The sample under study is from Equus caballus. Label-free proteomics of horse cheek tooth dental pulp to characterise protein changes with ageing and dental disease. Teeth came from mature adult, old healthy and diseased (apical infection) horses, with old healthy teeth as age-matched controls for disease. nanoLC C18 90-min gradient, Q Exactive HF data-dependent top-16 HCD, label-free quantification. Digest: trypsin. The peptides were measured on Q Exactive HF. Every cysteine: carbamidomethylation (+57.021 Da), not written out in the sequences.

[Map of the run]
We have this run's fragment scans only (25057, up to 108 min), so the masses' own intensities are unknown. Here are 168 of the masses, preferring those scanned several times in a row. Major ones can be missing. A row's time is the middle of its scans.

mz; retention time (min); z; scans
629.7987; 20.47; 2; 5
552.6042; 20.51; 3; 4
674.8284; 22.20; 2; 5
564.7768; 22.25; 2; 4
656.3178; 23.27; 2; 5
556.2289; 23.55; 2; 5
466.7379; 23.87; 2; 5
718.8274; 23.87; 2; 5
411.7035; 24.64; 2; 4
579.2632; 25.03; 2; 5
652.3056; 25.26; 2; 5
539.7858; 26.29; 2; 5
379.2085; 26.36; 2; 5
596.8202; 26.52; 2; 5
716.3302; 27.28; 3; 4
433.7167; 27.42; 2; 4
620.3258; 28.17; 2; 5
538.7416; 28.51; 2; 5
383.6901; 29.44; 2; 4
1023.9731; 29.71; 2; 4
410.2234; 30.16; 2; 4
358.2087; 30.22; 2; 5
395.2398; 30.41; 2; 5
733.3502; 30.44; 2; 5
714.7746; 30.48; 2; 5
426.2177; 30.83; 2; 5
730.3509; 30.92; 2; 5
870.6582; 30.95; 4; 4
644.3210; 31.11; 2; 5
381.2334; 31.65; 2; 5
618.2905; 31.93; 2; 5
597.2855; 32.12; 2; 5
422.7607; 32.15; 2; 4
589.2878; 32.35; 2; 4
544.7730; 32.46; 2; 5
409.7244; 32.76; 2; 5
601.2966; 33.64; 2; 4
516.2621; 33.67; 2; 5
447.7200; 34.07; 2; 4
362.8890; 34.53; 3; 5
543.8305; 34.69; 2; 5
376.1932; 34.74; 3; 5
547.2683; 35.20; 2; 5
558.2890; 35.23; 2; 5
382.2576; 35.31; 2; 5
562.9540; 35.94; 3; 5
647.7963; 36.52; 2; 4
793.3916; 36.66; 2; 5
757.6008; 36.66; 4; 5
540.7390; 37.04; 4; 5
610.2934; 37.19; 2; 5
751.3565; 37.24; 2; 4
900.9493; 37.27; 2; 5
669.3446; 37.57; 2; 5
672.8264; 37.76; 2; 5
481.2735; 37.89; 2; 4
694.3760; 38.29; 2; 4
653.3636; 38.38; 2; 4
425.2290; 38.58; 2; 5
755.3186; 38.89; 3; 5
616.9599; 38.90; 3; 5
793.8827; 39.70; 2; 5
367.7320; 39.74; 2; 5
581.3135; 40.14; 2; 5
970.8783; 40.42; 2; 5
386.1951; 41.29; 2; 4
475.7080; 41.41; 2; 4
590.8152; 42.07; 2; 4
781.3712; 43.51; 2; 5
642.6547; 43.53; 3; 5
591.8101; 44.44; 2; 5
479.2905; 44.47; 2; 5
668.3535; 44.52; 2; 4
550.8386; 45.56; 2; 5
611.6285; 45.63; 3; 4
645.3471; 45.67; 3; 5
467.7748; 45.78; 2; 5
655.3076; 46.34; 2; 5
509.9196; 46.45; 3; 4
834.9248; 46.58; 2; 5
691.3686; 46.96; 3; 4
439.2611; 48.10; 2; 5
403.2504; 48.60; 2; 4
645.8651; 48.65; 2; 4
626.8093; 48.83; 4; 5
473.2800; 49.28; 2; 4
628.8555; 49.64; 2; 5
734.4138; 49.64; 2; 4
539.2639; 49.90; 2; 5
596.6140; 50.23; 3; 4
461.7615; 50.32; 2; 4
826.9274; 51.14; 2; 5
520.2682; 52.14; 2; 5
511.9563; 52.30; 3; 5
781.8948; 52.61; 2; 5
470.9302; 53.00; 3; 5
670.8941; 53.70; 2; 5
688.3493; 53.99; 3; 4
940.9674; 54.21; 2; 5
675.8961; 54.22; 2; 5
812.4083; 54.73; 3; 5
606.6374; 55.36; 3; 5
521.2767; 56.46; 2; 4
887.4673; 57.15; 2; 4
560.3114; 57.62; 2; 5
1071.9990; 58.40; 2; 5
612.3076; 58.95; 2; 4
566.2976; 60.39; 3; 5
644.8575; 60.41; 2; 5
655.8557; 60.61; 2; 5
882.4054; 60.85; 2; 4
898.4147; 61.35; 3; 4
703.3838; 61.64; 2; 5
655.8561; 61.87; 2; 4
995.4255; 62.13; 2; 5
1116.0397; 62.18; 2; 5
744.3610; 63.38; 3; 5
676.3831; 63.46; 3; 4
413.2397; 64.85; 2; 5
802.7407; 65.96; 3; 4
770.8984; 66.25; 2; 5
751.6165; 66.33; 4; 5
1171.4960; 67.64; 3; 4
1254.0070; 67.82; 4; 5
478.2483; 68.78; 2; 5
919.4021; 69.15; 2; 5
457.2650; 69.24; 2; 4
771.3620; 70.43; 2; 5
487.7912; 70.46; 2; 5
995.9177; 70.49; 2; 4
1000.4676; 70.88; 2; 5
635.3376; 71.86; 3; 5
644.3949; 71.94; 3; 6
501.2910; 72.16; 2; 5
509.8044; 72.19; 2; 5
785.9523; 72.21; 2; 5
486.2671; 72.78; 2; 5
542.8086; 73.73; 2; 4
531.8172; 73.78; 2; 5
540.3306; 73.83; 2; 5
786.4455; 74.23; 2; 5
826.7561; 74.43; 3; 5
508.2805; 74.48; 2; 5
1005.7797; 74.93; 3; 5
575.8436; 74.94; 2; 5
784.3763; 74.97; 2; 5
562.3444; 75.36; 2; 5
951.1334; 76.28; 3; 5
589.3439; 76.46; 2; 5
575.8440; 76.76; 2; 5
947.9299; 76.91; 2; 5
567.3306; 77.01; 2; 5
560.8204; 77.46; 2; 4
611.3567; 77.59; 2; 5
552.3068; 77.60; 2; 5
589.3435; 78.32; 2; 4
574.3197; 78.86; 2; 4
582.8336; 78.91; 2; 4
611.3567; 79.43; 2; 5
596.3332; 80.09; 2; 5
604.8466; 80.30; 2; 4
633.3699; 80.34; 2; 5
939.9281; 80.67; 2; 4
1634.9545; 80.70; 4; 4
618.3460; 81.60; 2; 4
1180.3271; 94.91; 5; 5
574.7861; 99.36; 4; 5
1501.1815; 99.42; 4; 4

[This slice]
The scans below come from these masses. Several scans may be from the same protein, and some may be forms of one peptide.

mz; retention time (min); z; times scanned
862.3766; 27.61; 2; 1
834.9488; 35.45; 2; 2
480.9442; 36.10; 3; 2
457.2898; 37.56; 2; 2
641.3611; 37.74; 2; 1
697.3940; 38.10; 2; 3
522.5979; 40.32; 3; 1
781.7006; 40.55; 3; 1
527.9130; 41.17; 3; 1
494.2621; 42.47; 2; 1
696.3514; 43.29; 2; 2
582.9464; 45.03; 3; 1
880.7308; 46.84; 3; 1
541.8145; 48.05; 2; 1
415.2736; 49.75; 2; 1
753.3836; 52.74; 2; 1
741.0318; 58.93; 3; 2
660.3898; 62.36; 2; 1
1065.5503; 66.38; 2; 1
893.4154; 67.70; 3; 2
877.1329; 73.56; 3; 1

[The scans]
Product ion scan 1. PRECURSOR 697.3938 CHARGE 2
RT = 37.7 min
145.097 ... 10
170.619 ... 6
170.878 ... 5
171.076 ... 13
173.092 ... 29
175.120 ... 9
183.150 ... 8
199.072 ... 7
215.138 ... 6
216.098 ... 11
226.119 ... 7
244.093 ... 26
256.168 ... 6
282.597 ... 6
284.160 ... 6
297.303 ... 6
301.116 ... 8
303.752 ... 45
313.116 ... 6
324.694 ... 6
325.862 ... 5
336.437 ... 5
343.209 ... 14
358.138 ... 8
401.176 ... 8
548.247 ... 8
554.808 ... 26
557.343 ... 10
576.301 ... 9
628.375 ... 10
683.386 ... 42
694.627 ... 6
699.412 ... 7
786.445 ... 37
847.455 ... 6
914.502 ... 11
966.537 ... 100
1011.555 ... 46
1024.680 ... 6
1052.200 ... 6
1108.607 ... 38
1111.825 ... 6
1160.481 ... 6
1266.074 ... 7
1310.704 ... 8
Peptide call: TALPPQSAATLPAR
P(correct): 99%
Source protein: Spectrin beta chain (SPTBN1, F6UM00)
Peak identities: 145.097 [a(2)], 173.092 [b(2)], 175.120 [y(1)], 343.209 [y(3)], 554.808 [y(11)^2], 557.343 [y(5)], 628.375 [y(6)], 699.412 [y(7)], 786.445 [y(8)], 914.502 [y(9)], 1011.555 [y(10)], 1108.607 [y(11)]

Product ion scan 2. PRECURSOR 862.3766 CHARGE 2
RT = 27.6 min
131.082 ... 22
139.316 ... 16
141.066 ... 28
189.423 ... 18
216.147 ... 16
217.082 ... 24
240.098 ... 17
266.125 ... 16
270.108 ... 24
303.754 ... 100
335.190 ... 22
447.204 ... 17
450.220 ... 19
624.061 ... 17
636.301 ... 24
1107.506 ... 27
Peptide call: ASEEAESQQQWDTSK
P(correct): 90%
Source protein: Spectrin beta chain (SPTBN1, F6UM00)
Peak identities: 131.082 [a(2)], 141.066 [b(2)-H2O], 217.082 [SE internal], 270.108 [b(3)-H2O], 335.190 [y(3)], 450.220 [y(4)], 636.301 [y(5)], 1107.506 [y(9)]

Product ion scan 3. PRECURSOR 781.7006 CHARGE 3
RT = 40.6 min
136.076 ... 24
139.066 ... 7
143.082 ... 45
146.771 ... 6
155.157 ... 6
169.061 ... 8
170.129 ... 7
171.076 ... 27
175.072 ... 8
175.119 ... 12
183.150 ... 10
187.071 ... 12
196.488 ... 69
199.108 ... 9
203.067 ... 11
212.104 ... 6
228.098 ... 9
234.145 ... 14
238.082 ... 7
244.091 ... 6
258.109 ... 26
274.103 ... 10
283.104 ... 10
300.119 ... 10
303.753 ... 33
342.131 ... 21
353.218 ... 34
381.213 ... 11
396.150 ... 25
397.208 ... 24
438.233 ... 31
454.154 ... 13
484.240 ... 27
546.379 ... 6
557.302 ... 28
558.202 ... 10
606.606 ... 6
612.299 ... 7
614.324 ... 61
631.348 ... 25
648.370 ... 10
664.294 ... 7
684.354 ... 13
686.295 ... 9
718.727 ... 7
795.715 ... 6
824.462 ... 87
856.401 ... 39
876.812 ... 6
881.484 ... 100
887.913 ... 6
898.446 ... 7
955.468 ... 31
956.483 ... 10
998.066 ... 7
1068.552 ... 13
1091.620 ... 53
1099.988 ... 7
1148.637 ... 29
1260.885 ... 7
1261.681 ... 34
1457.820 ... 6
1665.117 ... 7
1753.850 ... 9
Peptide call: AADSSSAPEDSEKLVGDTVSYSK
P(correct): 90%
Source protein: Phosphate transporter (SLC20A2, A0A3Q2IET6)
Peak identities: 136.076 [Y immonium], 143.082 [b(2)], 199.108 [y(3)^2], 234.145 [y(2)], 258.109 [b(3)], 274.103 [ADS internal], 342.131 [PED internal], 397.208 [y(3)], 484.240 [y(4)], 558.202 [PEDSE internal], 684.354 [y(6)], 686.295 [b(14)-NH3^2], 856.401 [y(8)], 955.468 [y(9)], 1068.552 [y(10)], 1753.850 [y(16)]

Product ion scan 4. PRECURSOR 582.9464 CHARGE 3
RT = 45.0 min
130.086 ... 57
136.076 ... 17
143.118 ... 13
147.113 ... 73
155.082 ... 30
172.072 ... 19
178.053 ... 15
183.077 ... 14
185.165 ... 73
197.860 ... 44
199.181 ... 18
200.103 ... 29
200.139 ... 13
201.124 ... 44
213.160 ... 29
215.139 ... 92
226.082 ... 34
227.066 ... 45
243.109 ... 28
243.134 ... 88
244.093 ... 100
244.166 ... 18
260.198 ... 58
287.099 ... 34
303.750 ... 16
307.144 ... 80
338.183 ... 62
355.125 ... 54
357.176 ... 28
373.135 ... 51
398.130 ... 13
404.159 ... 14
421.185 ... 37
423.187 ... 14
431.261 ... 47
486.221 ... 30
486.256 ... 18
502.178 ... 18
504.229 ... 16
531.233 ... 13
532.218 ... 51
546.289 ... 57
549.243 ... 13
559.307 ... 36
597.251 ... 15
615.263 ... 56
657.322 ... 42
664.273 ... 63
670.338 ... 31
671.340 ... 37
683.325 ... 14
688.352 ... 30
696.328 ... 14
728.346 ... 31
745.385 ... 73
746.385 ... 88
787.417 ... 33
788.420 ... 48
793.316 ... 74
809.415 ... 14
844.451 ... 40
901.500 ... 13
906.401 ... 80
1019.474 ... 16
Peptide call: LEEDQIILEDQNCK
P(correct): 99%
Source protein: Myosin-9 (MYH9, F6X485)
Peak identities: 130.086 [y(1)-NH3], 147.113 [y(1)], 215.139 [a(2)], 243.134 [b(2)], 307.144 [y(2)], 355.125 [EDQ-H2O internal], 357.176 [DQI internal], 373.135 [EDQ internal], 404.159 [y(3)-NH3], 421.185 [y(3)], 486.221 [EDQI internal], 502.178 [EEDQ internal], 531.233 [y(4)-H2O], 532.218 [y(4)-NH3], 549.243 [y(4)], 597.251 [b(5)-H2O], 615.263 [b(5)], 664.273 [y(5)], 728.346 [b(6)], 793.316 [y(6)], 906.401 [y(7)], 1019.474 [y(8)]

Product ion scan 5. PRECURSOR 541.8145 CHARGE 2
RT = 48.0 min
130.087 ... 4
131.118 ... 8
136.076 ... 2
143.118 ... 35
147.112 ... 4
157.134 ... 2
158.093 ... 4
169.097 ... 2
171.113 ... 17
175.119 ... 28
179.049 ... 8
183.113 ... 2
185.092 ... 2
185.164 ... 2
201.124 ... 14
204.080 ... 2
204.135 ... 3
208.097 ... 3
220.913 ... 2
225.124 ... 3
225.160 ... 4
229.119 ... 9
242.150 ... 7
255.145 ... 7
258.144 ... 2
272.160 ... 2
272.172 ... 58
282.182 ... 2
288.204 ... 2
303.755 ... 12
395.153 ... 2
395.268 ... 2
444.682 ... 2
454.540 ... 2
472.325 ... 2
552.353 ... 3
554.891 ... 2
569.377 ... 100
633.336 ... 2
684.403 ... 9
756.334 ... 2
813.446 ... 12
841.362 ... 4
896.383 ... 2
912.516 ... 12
Peptide call: GLVEDPALLR
P(correct): 99%
Source protein: NADH dehydrogenase [ubiquinone] 1 beta subcomplex subunit 4 (NDUFB4, A0A5F5Q3R4)
Peak identities: 143.118 [a(2)], 158.093 [y(1)-NH3], 169.097 [PA internal], 171.113 [b(2)], 175.119 [y(1)], 201.124 [VE-CO internal], 229.119 [VE internal], 282.182 [PAL internal], 288.204 [y(2)], 395.268 [PALL internal], 472.325 [y(4)], 552.353 [y(5)-NH3], 569.377 [y(5)], 684.403 [y(6)], 813.446 [y(7)], 912.516 [y(8)]

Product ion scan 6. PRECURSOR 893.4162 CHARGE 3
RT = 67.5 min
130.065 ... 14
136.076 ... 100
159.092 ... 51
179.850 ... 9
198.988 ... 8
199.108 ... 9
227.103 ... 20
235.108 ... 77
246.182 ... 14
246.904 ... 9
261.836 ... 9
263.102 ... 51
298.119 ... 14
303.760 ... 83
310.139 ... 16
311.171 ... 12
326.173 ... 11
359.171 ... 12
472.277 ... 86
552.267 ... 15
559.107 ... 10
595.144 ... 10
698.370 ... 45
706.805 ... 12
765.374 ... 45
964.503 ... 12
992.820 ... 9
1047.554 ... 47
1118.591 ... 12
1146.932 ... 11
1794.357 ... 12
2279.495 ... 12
Peptide call: no reliable match

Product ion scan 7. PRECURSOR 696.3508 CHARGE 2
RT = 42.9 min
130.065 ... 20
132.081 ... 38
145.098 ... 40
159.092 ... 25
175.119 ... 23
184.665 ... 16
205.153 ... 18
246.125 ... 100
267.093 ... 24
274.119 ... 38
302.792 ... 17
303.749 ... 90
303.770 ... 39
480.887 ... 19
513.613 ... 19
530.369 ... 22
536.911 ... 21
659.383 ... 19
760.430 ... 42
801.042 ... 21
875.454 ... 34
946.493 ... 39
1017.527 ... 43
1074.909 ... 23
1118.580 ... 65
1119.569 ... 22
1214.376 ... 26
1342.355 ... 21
Peptide call: SWTAADTAAQITR
P(correct): 99%
Source protein: MHC class I antigen (Q38RB7)
Peak identities: 159.092 [W immonium], 175.119 [y(1)], 246.125 [a(2)], 274.119 [b(2)], 659.383 [y(6)], 760.430 [y(7)], 875.454 [y(8)], 946.493 [y(9)], 1017.527 [y(10)], 1118.580 [y(11)]

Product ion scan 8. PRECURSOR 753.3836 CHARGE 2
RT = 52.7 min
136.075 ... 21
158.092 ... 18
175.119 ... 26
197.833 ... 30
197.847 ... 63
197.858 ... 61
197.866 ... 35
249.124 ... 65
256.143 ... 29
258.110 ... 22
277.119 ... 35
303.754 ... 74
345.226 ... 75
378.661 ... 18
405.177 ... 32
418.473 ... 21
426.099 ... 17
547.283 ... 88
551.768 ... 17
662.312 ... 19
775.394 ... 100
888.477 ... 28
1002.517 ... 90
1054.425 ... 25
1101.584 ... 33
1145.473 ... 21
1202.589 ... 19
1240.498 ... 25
Peptide call: FEQVNLLDSDAVR
P(correct): 99%
Source protein: Methionine adenosyltransferase 2 subunit beta (MAT2B, A0A3Q2GW29)
Peak identities: 158.092 [y(1)-NH3], 175.119 [y(1)], 249.124 [a(2)], 258.110 [EQ internal], 277.119 [b(2)], 345.226 [y(3)], 405.177 [b(3)], 547.283 [y(5)], 662.312 [y(6)], 775.394 [y(7)], 888.477 [y(8)], 1002.517 [y(9)], 1101.584 [y(10)]

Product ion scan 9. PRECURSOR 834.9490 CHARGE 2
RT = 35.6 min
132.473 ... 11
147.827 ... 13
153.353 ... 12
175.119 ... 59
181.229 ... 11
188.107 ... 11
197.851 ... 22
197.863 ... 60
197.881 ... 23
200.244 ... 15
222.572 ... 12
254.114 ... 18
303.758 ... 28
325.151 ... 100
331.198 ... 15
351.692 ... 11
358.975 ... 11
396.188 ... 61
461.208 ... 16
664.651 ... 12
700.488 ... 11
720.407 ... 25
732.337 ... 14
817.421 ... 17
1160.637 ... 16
Peptide call: unassigned

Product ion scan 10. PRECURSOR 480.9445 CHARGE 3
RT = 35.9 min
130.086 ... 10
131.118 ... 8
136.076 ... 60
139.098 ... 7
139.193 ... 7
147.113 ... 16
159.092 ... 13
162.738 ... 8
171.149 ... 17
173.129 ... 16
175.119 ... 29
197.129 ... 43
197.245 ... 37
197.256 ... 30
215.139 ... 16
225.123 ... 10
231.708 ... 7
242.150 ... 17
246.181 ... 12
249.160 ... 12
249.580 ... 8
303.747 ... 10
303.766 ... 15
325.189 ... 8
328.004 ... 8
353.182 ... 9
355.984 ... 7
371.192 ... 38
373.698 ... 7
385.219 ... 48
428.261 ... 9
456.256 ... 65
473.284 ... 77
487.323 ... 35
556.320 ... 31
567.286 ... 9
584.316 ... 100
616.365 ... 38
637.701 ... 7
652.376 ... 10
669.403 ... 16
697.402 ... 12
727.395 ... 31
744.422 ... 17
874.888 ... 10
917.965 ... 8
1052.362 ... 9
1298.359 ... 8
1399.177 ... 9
Peptide call: RVEAQLQELQVK
P(correct): 99%
Source protein: Myosin-9 (MYH9, F6X485)
Peak identities: 130.086 [y(1)-NH3], 147.113 [y(1)], 246.181 [y(2)], 353.182 [LQE-H2O internal], 371.192 [LQE internal], 385.219 [b(3)], 428.261 [a(4)], 456.256 [b(4)], 487.323 [y(4)], 556.320 [a(5)], 567.286 [b(5)-NH3], 584.316 [b(5)], 616.365 [y(5)], 669.403 [a(6)], 697.402 [b(6)], 727.395 [y(6)-NH3], 744.422 [y(6)]

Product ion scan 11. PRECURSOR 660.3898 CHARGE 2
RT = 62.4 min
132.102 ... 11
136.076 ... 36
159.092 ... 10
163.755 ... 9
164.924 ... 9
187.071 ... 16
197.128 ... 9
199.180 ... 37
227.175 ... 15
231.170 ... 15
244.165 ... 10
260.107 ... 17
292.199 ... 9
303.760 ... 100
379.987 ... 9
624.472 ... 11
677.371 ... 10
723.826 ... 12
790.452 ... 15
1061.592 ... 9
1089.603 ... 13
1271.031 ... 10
Peptide call: LLQQHGLLGEVI
P(correct): 90%
Source protein: Voltage-gated hydrogen channel 1 (HVCN1, A0A9L0RVV9)
Peak identities: 132.102 [y(1)], 199.180 [a(2)], 227.175 [b(2)], 231.170 [y(2)], 677.371 [b(6)], 790.452 [b(7)], 1089.603 [b(10)]

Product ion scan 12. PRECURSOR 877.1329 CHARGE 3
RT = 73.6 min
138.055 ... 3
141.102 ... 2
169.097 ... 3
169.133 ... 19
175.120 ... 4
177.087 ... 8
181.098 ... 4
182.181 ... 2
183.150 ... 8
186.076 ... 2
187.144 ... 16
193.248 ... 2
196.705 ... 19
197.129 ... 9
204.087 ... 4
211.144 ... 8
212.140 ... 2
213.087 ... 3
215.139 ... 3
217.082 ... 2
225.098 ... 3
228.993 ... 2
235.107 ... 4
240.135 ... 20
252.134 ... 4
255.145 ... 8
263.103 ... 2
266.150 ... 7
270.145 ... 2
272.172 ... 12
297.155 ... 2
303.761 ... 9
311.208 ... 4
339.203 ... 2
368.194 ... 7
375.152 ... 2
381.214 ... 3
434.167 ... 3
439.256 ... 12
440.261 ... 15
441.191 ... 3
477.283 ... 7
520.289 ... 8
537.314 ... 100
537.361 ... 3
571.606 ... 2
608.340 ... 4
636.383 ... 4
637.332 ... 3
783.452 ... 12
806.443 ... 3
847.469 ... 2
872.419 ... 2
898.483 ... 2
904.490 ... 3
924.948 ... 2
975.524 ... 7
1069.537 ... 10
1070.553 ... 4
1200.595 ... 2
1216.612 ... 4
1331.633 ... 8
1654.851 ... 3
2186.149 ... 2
Peptide call: AAPVPTAPAAGAPLLDFGNDFVPPAPR
P(correct): 99%
Source protein: Reticulon (RTN4, F6VFB4)
Peak identities: 141.102 [AP-CO internal], 169.097 [AP internal], 169.133 [PV-CO internal], 175.120 [y(1)], 183.150 [PL-CO internal], 197.129 [PV internal], 211.144 [PL internal], 212.140 [a(3)], 235.107 [DF-CO internal], 240.135 [b(3)], 252.134 [PTA-H2O internal], 255.145 [y(2)-NH3], 263.103 [DF internal], 266.150 [PPA internal], 270.145 [PTA internal], 272.172 [y(2)], 297.155 [PAAG internal], 311.208 [a(4)], 339.203 [b(4)], 368.194 [PAAGA internal], 434.167 [DFGN internal], 439.256 [PLLD internal], 440.261 [y(4)], 520.289 [y(5)-NH3], 537.314 [y(5)], 608.340 [b(7)], 636.383 [y(6)], 783.452 [y(7)], 847.469 [b(10)], 898.483 [y(8)], 904.490 [b(11)], 975.524 [b(12)], 1069.537 [y(10)], 1216.612 [y(11)], 1331.633 [y(12)], 1654.851 [y(15)]

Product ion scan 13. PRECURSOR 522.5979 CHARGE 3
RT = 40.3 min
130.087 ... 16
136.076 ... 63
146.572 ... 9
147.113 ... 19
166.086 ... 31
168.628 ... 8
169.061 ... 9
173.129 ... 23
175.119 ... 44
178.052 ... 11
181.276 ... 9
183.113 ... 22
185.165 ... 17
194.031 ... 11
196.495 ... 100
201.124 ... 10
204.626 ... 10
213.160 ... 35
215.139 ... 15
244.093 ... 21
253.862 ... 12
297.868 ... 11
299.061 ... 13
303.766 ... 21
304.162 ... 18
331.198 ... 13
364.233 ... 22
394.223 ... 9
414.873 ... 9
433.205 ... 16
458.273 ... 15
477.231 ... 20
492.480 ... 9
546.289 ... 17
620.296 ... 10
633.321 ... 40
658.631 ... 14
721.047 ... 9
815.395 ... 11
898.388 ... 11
Peptide call: LIHPDEDISLEER
P(correct): 95%
Source protein: Zinc finger protein 207 (ZNF207, A0A3Q2L5I7)
Peak identities: 175.119 [y(1)], 304.162 [y(2)], 364.233 [b(3)], 433.205 [y(3)], 546.289 [y(4)], 633.321 [y(5)]

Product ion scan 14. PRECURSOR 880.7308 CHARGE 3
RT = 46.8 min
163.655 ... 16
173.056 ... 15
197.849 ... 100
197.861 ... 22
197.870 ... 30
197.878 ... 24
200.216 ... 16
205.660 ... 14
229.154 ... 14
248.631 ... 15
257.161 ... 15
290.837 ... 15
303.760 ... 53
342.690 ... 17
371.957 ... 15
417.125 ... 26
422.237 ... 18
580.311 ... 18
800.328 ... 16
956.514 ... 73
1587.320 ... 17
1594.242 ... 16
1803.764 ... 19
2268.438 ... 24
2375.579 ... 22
Peptide call: DGEDMTQDTELVETRPAGDGTFQK
P(correct): 60%
Source protein: a variant or close relative of MHC class I antigen (Q38RB7), if the peptide is right
Peak identities: 173.056 [b(2)], 257.161 [y(2)-H2O], 417.125 [b(4)], 422.237 [y(3)], 580.311 [y(5)]

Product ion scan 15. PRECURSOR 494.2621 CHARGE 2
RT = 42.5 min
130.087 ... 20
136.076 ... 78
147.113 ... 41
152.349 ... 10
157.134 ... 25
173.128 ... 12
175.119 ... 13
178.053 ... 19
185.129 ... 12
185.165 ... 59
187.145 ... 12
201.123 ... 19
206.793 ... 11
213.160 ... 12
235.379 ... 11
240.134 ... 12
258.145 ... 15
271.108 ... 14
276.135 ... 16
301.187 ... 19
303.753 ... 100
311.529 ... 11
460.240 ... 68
Peptide call: unassigned

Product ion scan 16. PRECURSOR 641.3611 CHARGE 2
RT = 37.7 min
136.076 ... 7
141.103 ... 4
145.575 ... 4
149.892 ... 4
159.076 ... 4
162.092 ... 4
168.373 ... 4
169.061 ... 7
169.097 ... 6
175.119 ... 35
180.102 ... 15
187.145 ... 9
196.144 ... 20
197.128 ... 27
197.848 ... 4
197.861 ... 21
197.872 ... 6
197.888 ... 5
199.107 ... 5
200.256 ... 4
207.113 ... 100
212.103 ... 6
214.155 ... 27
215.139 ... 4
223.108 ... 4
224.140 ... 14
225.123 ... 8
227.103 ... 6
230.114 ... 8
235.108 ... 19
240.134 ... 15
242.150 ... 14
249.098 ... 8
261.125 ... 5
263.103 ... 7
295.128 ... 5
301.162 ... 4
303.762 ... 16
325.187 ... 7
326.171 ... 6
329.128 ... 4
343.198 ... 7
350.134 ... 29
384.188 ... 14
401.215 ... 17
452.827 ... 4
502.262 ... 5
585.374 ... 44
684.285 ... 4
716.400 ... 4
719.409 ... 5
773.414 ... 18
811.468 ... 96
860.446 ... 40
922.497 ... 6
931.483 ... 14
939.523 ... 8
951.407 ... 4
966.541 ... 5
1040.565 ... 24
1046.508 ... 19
Peptide call: QLTQPEPTLVR
P(correct): 99%
Source protein: Drebrin-like protein (DBNL, A0A5F5PJ10)
Peak identities: 175.119 [y(1)], 214.155 [a(2)], 224.140 [b(2)-H2O], 225.123 [b(2)-NH3], 242.150 [b(2)], 325.187 [b(3)-H2O], 326.171 [b(3)-NH3], 343.198 [b(3)], 585.374 [y(5)], 811.468 [y(7)], 922.497 [y(8)-NH3], 939.523 [y(8)], 1040.565 [y(9)]

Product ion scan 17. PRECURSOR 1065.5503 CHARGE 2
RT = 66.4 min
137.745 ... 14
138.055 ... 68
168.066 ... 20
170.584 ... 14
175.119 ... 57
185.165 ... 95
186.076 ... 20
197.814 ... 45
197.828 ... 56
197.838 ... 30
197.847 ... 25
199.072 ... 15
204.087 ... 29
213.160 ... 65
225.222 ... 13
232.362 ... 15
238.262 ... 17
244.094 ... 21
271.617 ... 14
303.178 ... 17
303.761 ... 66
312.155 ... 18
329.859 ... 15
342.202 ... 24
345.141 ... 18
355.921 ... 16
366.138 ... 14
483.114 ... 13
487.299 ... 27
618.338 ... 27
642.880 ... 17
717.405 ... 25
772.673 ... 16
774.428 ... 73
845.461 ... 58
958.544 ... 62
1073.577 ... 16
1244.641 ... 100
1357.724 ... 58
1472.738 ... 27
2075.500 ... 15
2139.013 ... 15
Peptide call: VIESTQDLGNDLAGVMALQR
P(correct): 99%
Source protein: Spectrin beta chain (SPTBN1, F6UM00)
Peak identities: 175.119 [y(1)], 185.165 [a(2)], 213.160 [b(2)], 244.094 [QD internal], 303.178 [y(2)], 342.202 [b(3)], 345.141 [TQD internal], 487.299 [y(4)], 618.338 [y(5)], 717.405 [y(6)], 774.428 [y(7)], 845.461 [y(8)], 958.544 [y(9)], 1073.577 [y(10)], 1244.641 [y(12)], 1357.724 [y(13)], 1472.738 [y(14)]

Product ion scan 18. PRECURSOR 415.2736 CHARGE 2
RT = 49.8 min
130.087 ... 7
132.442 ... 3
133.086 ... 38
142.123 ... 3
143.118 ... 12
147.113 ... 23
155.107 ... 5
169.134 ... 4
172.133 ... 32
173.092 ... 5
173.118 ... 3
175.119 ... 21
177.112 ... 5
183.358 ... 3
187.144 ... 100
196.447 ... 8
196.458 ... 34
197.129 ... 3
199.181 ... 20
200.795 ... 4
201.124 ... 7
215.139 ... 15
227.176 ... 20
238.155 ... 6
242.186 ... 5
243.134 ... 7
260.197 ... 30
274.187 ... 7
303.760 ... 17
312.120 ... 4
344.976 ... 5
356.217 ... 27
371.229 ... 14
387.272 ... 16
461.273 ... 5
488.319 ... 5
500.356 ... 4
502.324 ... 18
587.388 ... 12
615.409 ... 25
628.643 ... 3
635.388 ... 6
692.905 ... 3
Peptide call: ITIEILK
P(correct): 15%
Also possible: LTIELIK (15%); ITLELLK (15%)
Source protein: Deubiquitinating protein VCPIP1 (VCPIP1, A0A9L0RQ39), if the peptide is right
Peak identities, assuming the first: 130.087 [y(1)-NH3], 147.113 [y(1)], 187.144 [a(2)], 197.129 [b(2)-H2O], 215.139 [b(2)], 242.186 [y(2)-H2O], 260.197 [y(2)], 356.217 [IEI internal], 502.324 [y(4)], 615.409 [y(5)]

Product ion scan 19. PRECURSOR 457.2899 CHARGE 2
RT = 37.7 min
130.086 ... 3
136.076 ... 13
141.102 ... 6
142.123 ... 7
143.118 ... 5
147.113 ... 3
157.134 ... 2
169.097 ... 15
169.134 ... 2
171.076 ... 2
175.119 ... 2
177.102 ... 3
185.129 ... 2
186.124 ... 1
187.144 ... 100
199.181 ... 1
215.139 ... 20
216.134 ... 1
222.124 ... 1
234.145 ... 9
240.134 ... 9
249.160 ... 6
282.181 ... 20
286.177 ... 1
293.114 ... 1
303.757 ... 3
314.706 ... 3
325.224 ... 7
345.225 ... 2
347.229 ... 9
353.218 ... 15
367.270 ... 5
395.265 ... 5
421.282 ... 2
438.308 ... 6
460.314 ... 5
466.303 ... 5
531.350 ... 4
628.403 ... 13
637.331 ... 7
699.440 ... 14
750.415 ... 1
Peptide call: TIAPALISK
P(correct): 99%
Source protein: phosphopyruvate hydratase (ENO1, A0A3Q2IEM4)
Peak identities: 130.086 [y(1)-NH3], 141.102 [AP-CO internal], 147.113 [y(1)], 157.134 [IA-CO internal], 169.097 [AP internal], 185.129 [IA internal], 187.144 [a(2)], 215.139 [b(2)], 216.134 [y(2)-H2O], 234.145 [y(2)], 240.134 [APA internal], 282.181 [IAP internal], 286.177 [b(3)], 314.706 [y(6)^2], 347.229 [y(3)], 353.218 [IAPA internal], 395.265 [PALI internal], 460.314 [y(4)], 531.350 [y(5)], 628.403 [y(6)], 699.440 [y(7)]

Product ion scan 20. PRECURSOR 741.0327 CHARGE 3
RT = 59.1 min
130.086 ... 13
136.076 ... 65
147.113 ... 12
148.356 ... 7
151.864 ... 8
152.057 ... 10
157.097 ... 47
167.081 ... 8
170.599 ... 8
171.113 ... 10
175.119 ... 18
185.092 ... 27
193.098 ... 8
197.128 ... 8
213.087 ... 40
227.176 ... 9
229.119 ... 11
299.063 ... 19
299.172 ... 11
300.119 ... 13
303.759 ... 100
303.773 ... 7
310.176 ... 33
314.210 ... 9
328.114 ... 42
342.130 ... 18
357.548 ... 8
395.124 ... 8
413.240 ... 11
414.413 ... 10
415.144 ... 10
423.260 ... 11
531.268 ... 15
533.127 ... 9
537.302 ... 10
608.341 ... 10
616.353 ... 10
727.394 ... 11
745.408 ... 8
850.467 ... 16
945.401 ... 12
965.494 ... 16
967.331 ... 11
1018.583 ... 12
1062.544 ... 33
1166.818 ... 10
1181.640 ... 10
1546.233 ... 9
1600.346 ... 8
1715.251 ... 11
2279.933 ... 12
Peptide call: SPDDPNRYITPDELANLYK
P(correct): 99%
Source protein: phosphopyruvate hydratase (ENO1, A0A3Q2IEM4)
Peak identities: 130.086 [y(1)-NH3], 136.076 [Y immonium], 147.113 [y(1)], 157.097 [a(2)], 167.081 [b(2)-H2O], 185.092 [b(2)], 299.172 [LAN internal], 300.119 [b(3)], 310.176 [y(2)], 328.114 [PDD internal], 342.130 [PDE internal], 415.144 [b(4)], 423.260 [y(3)], 531.268 [PNRY internal], 537.302 [y(4)], 608.341 [y(5)], 850.467 [y(7)], 945.401 [b(8)], 965.494 [y(8)], 1062.544 [y(9)]

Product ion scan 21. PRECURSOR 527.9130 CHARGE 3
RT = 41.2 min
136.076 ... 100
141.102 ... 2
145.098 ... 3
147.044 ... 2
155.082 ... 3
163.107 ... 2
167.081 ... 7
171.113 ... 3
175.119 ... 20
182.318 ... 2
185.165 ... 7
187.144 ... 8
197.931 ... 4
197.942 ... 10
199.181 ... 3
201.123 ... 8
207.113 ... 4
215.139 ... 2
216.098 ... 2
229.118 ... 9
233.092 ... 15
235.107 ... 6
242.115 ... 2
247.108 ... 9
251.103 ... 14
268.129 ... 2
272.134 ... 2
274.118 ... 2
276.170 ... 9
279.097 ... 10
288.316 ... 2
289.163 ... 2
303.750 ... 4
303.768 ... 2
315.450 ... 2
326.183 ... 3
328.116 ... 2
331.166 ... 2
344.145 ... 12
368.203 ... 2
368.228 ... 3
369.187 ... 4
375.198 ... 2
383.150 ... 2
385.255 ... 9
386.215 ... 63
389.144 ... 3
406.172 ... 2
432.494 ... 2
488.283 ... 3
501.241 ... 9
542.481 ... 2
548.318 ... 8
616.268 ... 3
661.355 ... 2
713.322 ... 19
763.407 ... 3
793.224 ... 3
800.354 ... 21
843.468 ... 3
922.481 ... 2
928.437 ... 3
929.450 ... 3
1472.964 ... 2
Peptide call: YDLDFKSPDDPNR
P(correct): 99%
Source protein: phosphopyruvate hydratase (ENO1, A0A3Q2IEM4)
Peak identities: 136.076 [Y immonium], 175.119 [y(1)], 201.123 [DL-CO internal], 229.118 [DL internal], 251.103 [a(2)], 272.134 [y(2)-NH3], 276.170 [FK internal], 279.097 [b(2)], 289.163 [y(2)], 328.116 [PDD internal], 344.145 [DLD internal], 368.203 [y(3)-H2O], 369.187 [y(3)-NH3], 386.215 [y(3)], 501.241 [y(4)], 616.268 [y(5)], 713.322 [y(6)], 800.354 [y(7)]
Further peaks fit a co-eluting peptide: QYNVGPSASQYPLR, 3+, precursor 527.27. Ions: 385.255 [y(3)], 406.172 [b(3)], 548.318 [y(4)], 763.407 [y(6)]

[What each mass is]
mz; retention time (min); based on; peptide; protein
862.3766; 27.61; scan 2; ASEEAESQQQWDTSK; SPTBN1
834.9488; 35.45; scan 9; unassigned; -
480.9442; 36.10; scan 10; RVEAQLQELQVK; MYH9
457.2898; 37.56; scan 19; TIAPALISK; ENO1
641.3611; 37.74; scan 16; QLTQPEPTLVR; DBNL
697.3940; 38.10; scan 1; TALPPQSAATLPAR; SPTBN1
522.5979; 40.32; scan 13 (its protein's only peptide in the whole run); LIHPDEDISLEER; ZNF207 (rests on one peptide)
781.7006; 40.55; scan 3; AADSSSAPEDSEKLVGDTVSYSK; SLC20A2
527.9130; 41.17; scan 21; YDLDFKSPDDPNR; ENO1
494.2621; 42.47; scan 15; unassigned; -
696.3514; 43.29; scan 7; SWTAADTAAQITR; MHC class I antigen (Q38RB7)
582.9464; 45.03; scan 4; LEEDQIILEDQNCK; MYH9
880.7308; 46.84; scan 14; DGEDMTQDTELVETRPAGDGTFQK (uncertain); a variant or close relative of MHC class I antigen (Q38RB7), if the peptide is right
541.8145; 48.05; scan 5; GLVEDPALLR; NDUFB4
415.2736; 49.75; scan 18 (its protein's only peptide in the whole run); ITIEILK (only a guess); VCPIP1, if the peptide is right (rests on one peptide)
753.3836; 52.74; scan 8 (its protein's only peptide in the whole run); FEQVNLLDSDAVR; MAT2B (rests on one peptide)
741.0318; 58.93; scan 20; SPDDPNRYITPDELANLYK; ENO1
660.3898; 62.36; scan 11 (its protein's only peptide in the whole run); LLQQHGLLGEVI; HVCN1 (rests on one peptide)
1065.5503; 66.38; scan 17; VIESTQDLGNDLAGVMALQR; SPTBN1
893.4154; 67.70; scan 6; unassigned; -
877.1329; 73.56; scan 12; AAPVPTAPAAGAPLLDFGNDFVPPAPR; RTN4

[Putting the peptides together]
- Scans 1, 2 and 17: 3 peptides of Spectrin beta chain (SPTBN1, F6UM00). These scans cover residues 964-983, 2096-2110 and 2165-2178 of its 2351 residues.
- Scans 4 and 10: 2 peptides of Myosin-9 (MYH9, F6X485). These scans cover residues 997-1010 and 1270-1281 of its 1981 residues.
- Scans 19, 20 and 21: 3 peptides of phosphopyruvate hydratase (ENO1, A0A3Q2IEM4). These scans cover residues 195-203 and 380-404 of its 557 residues.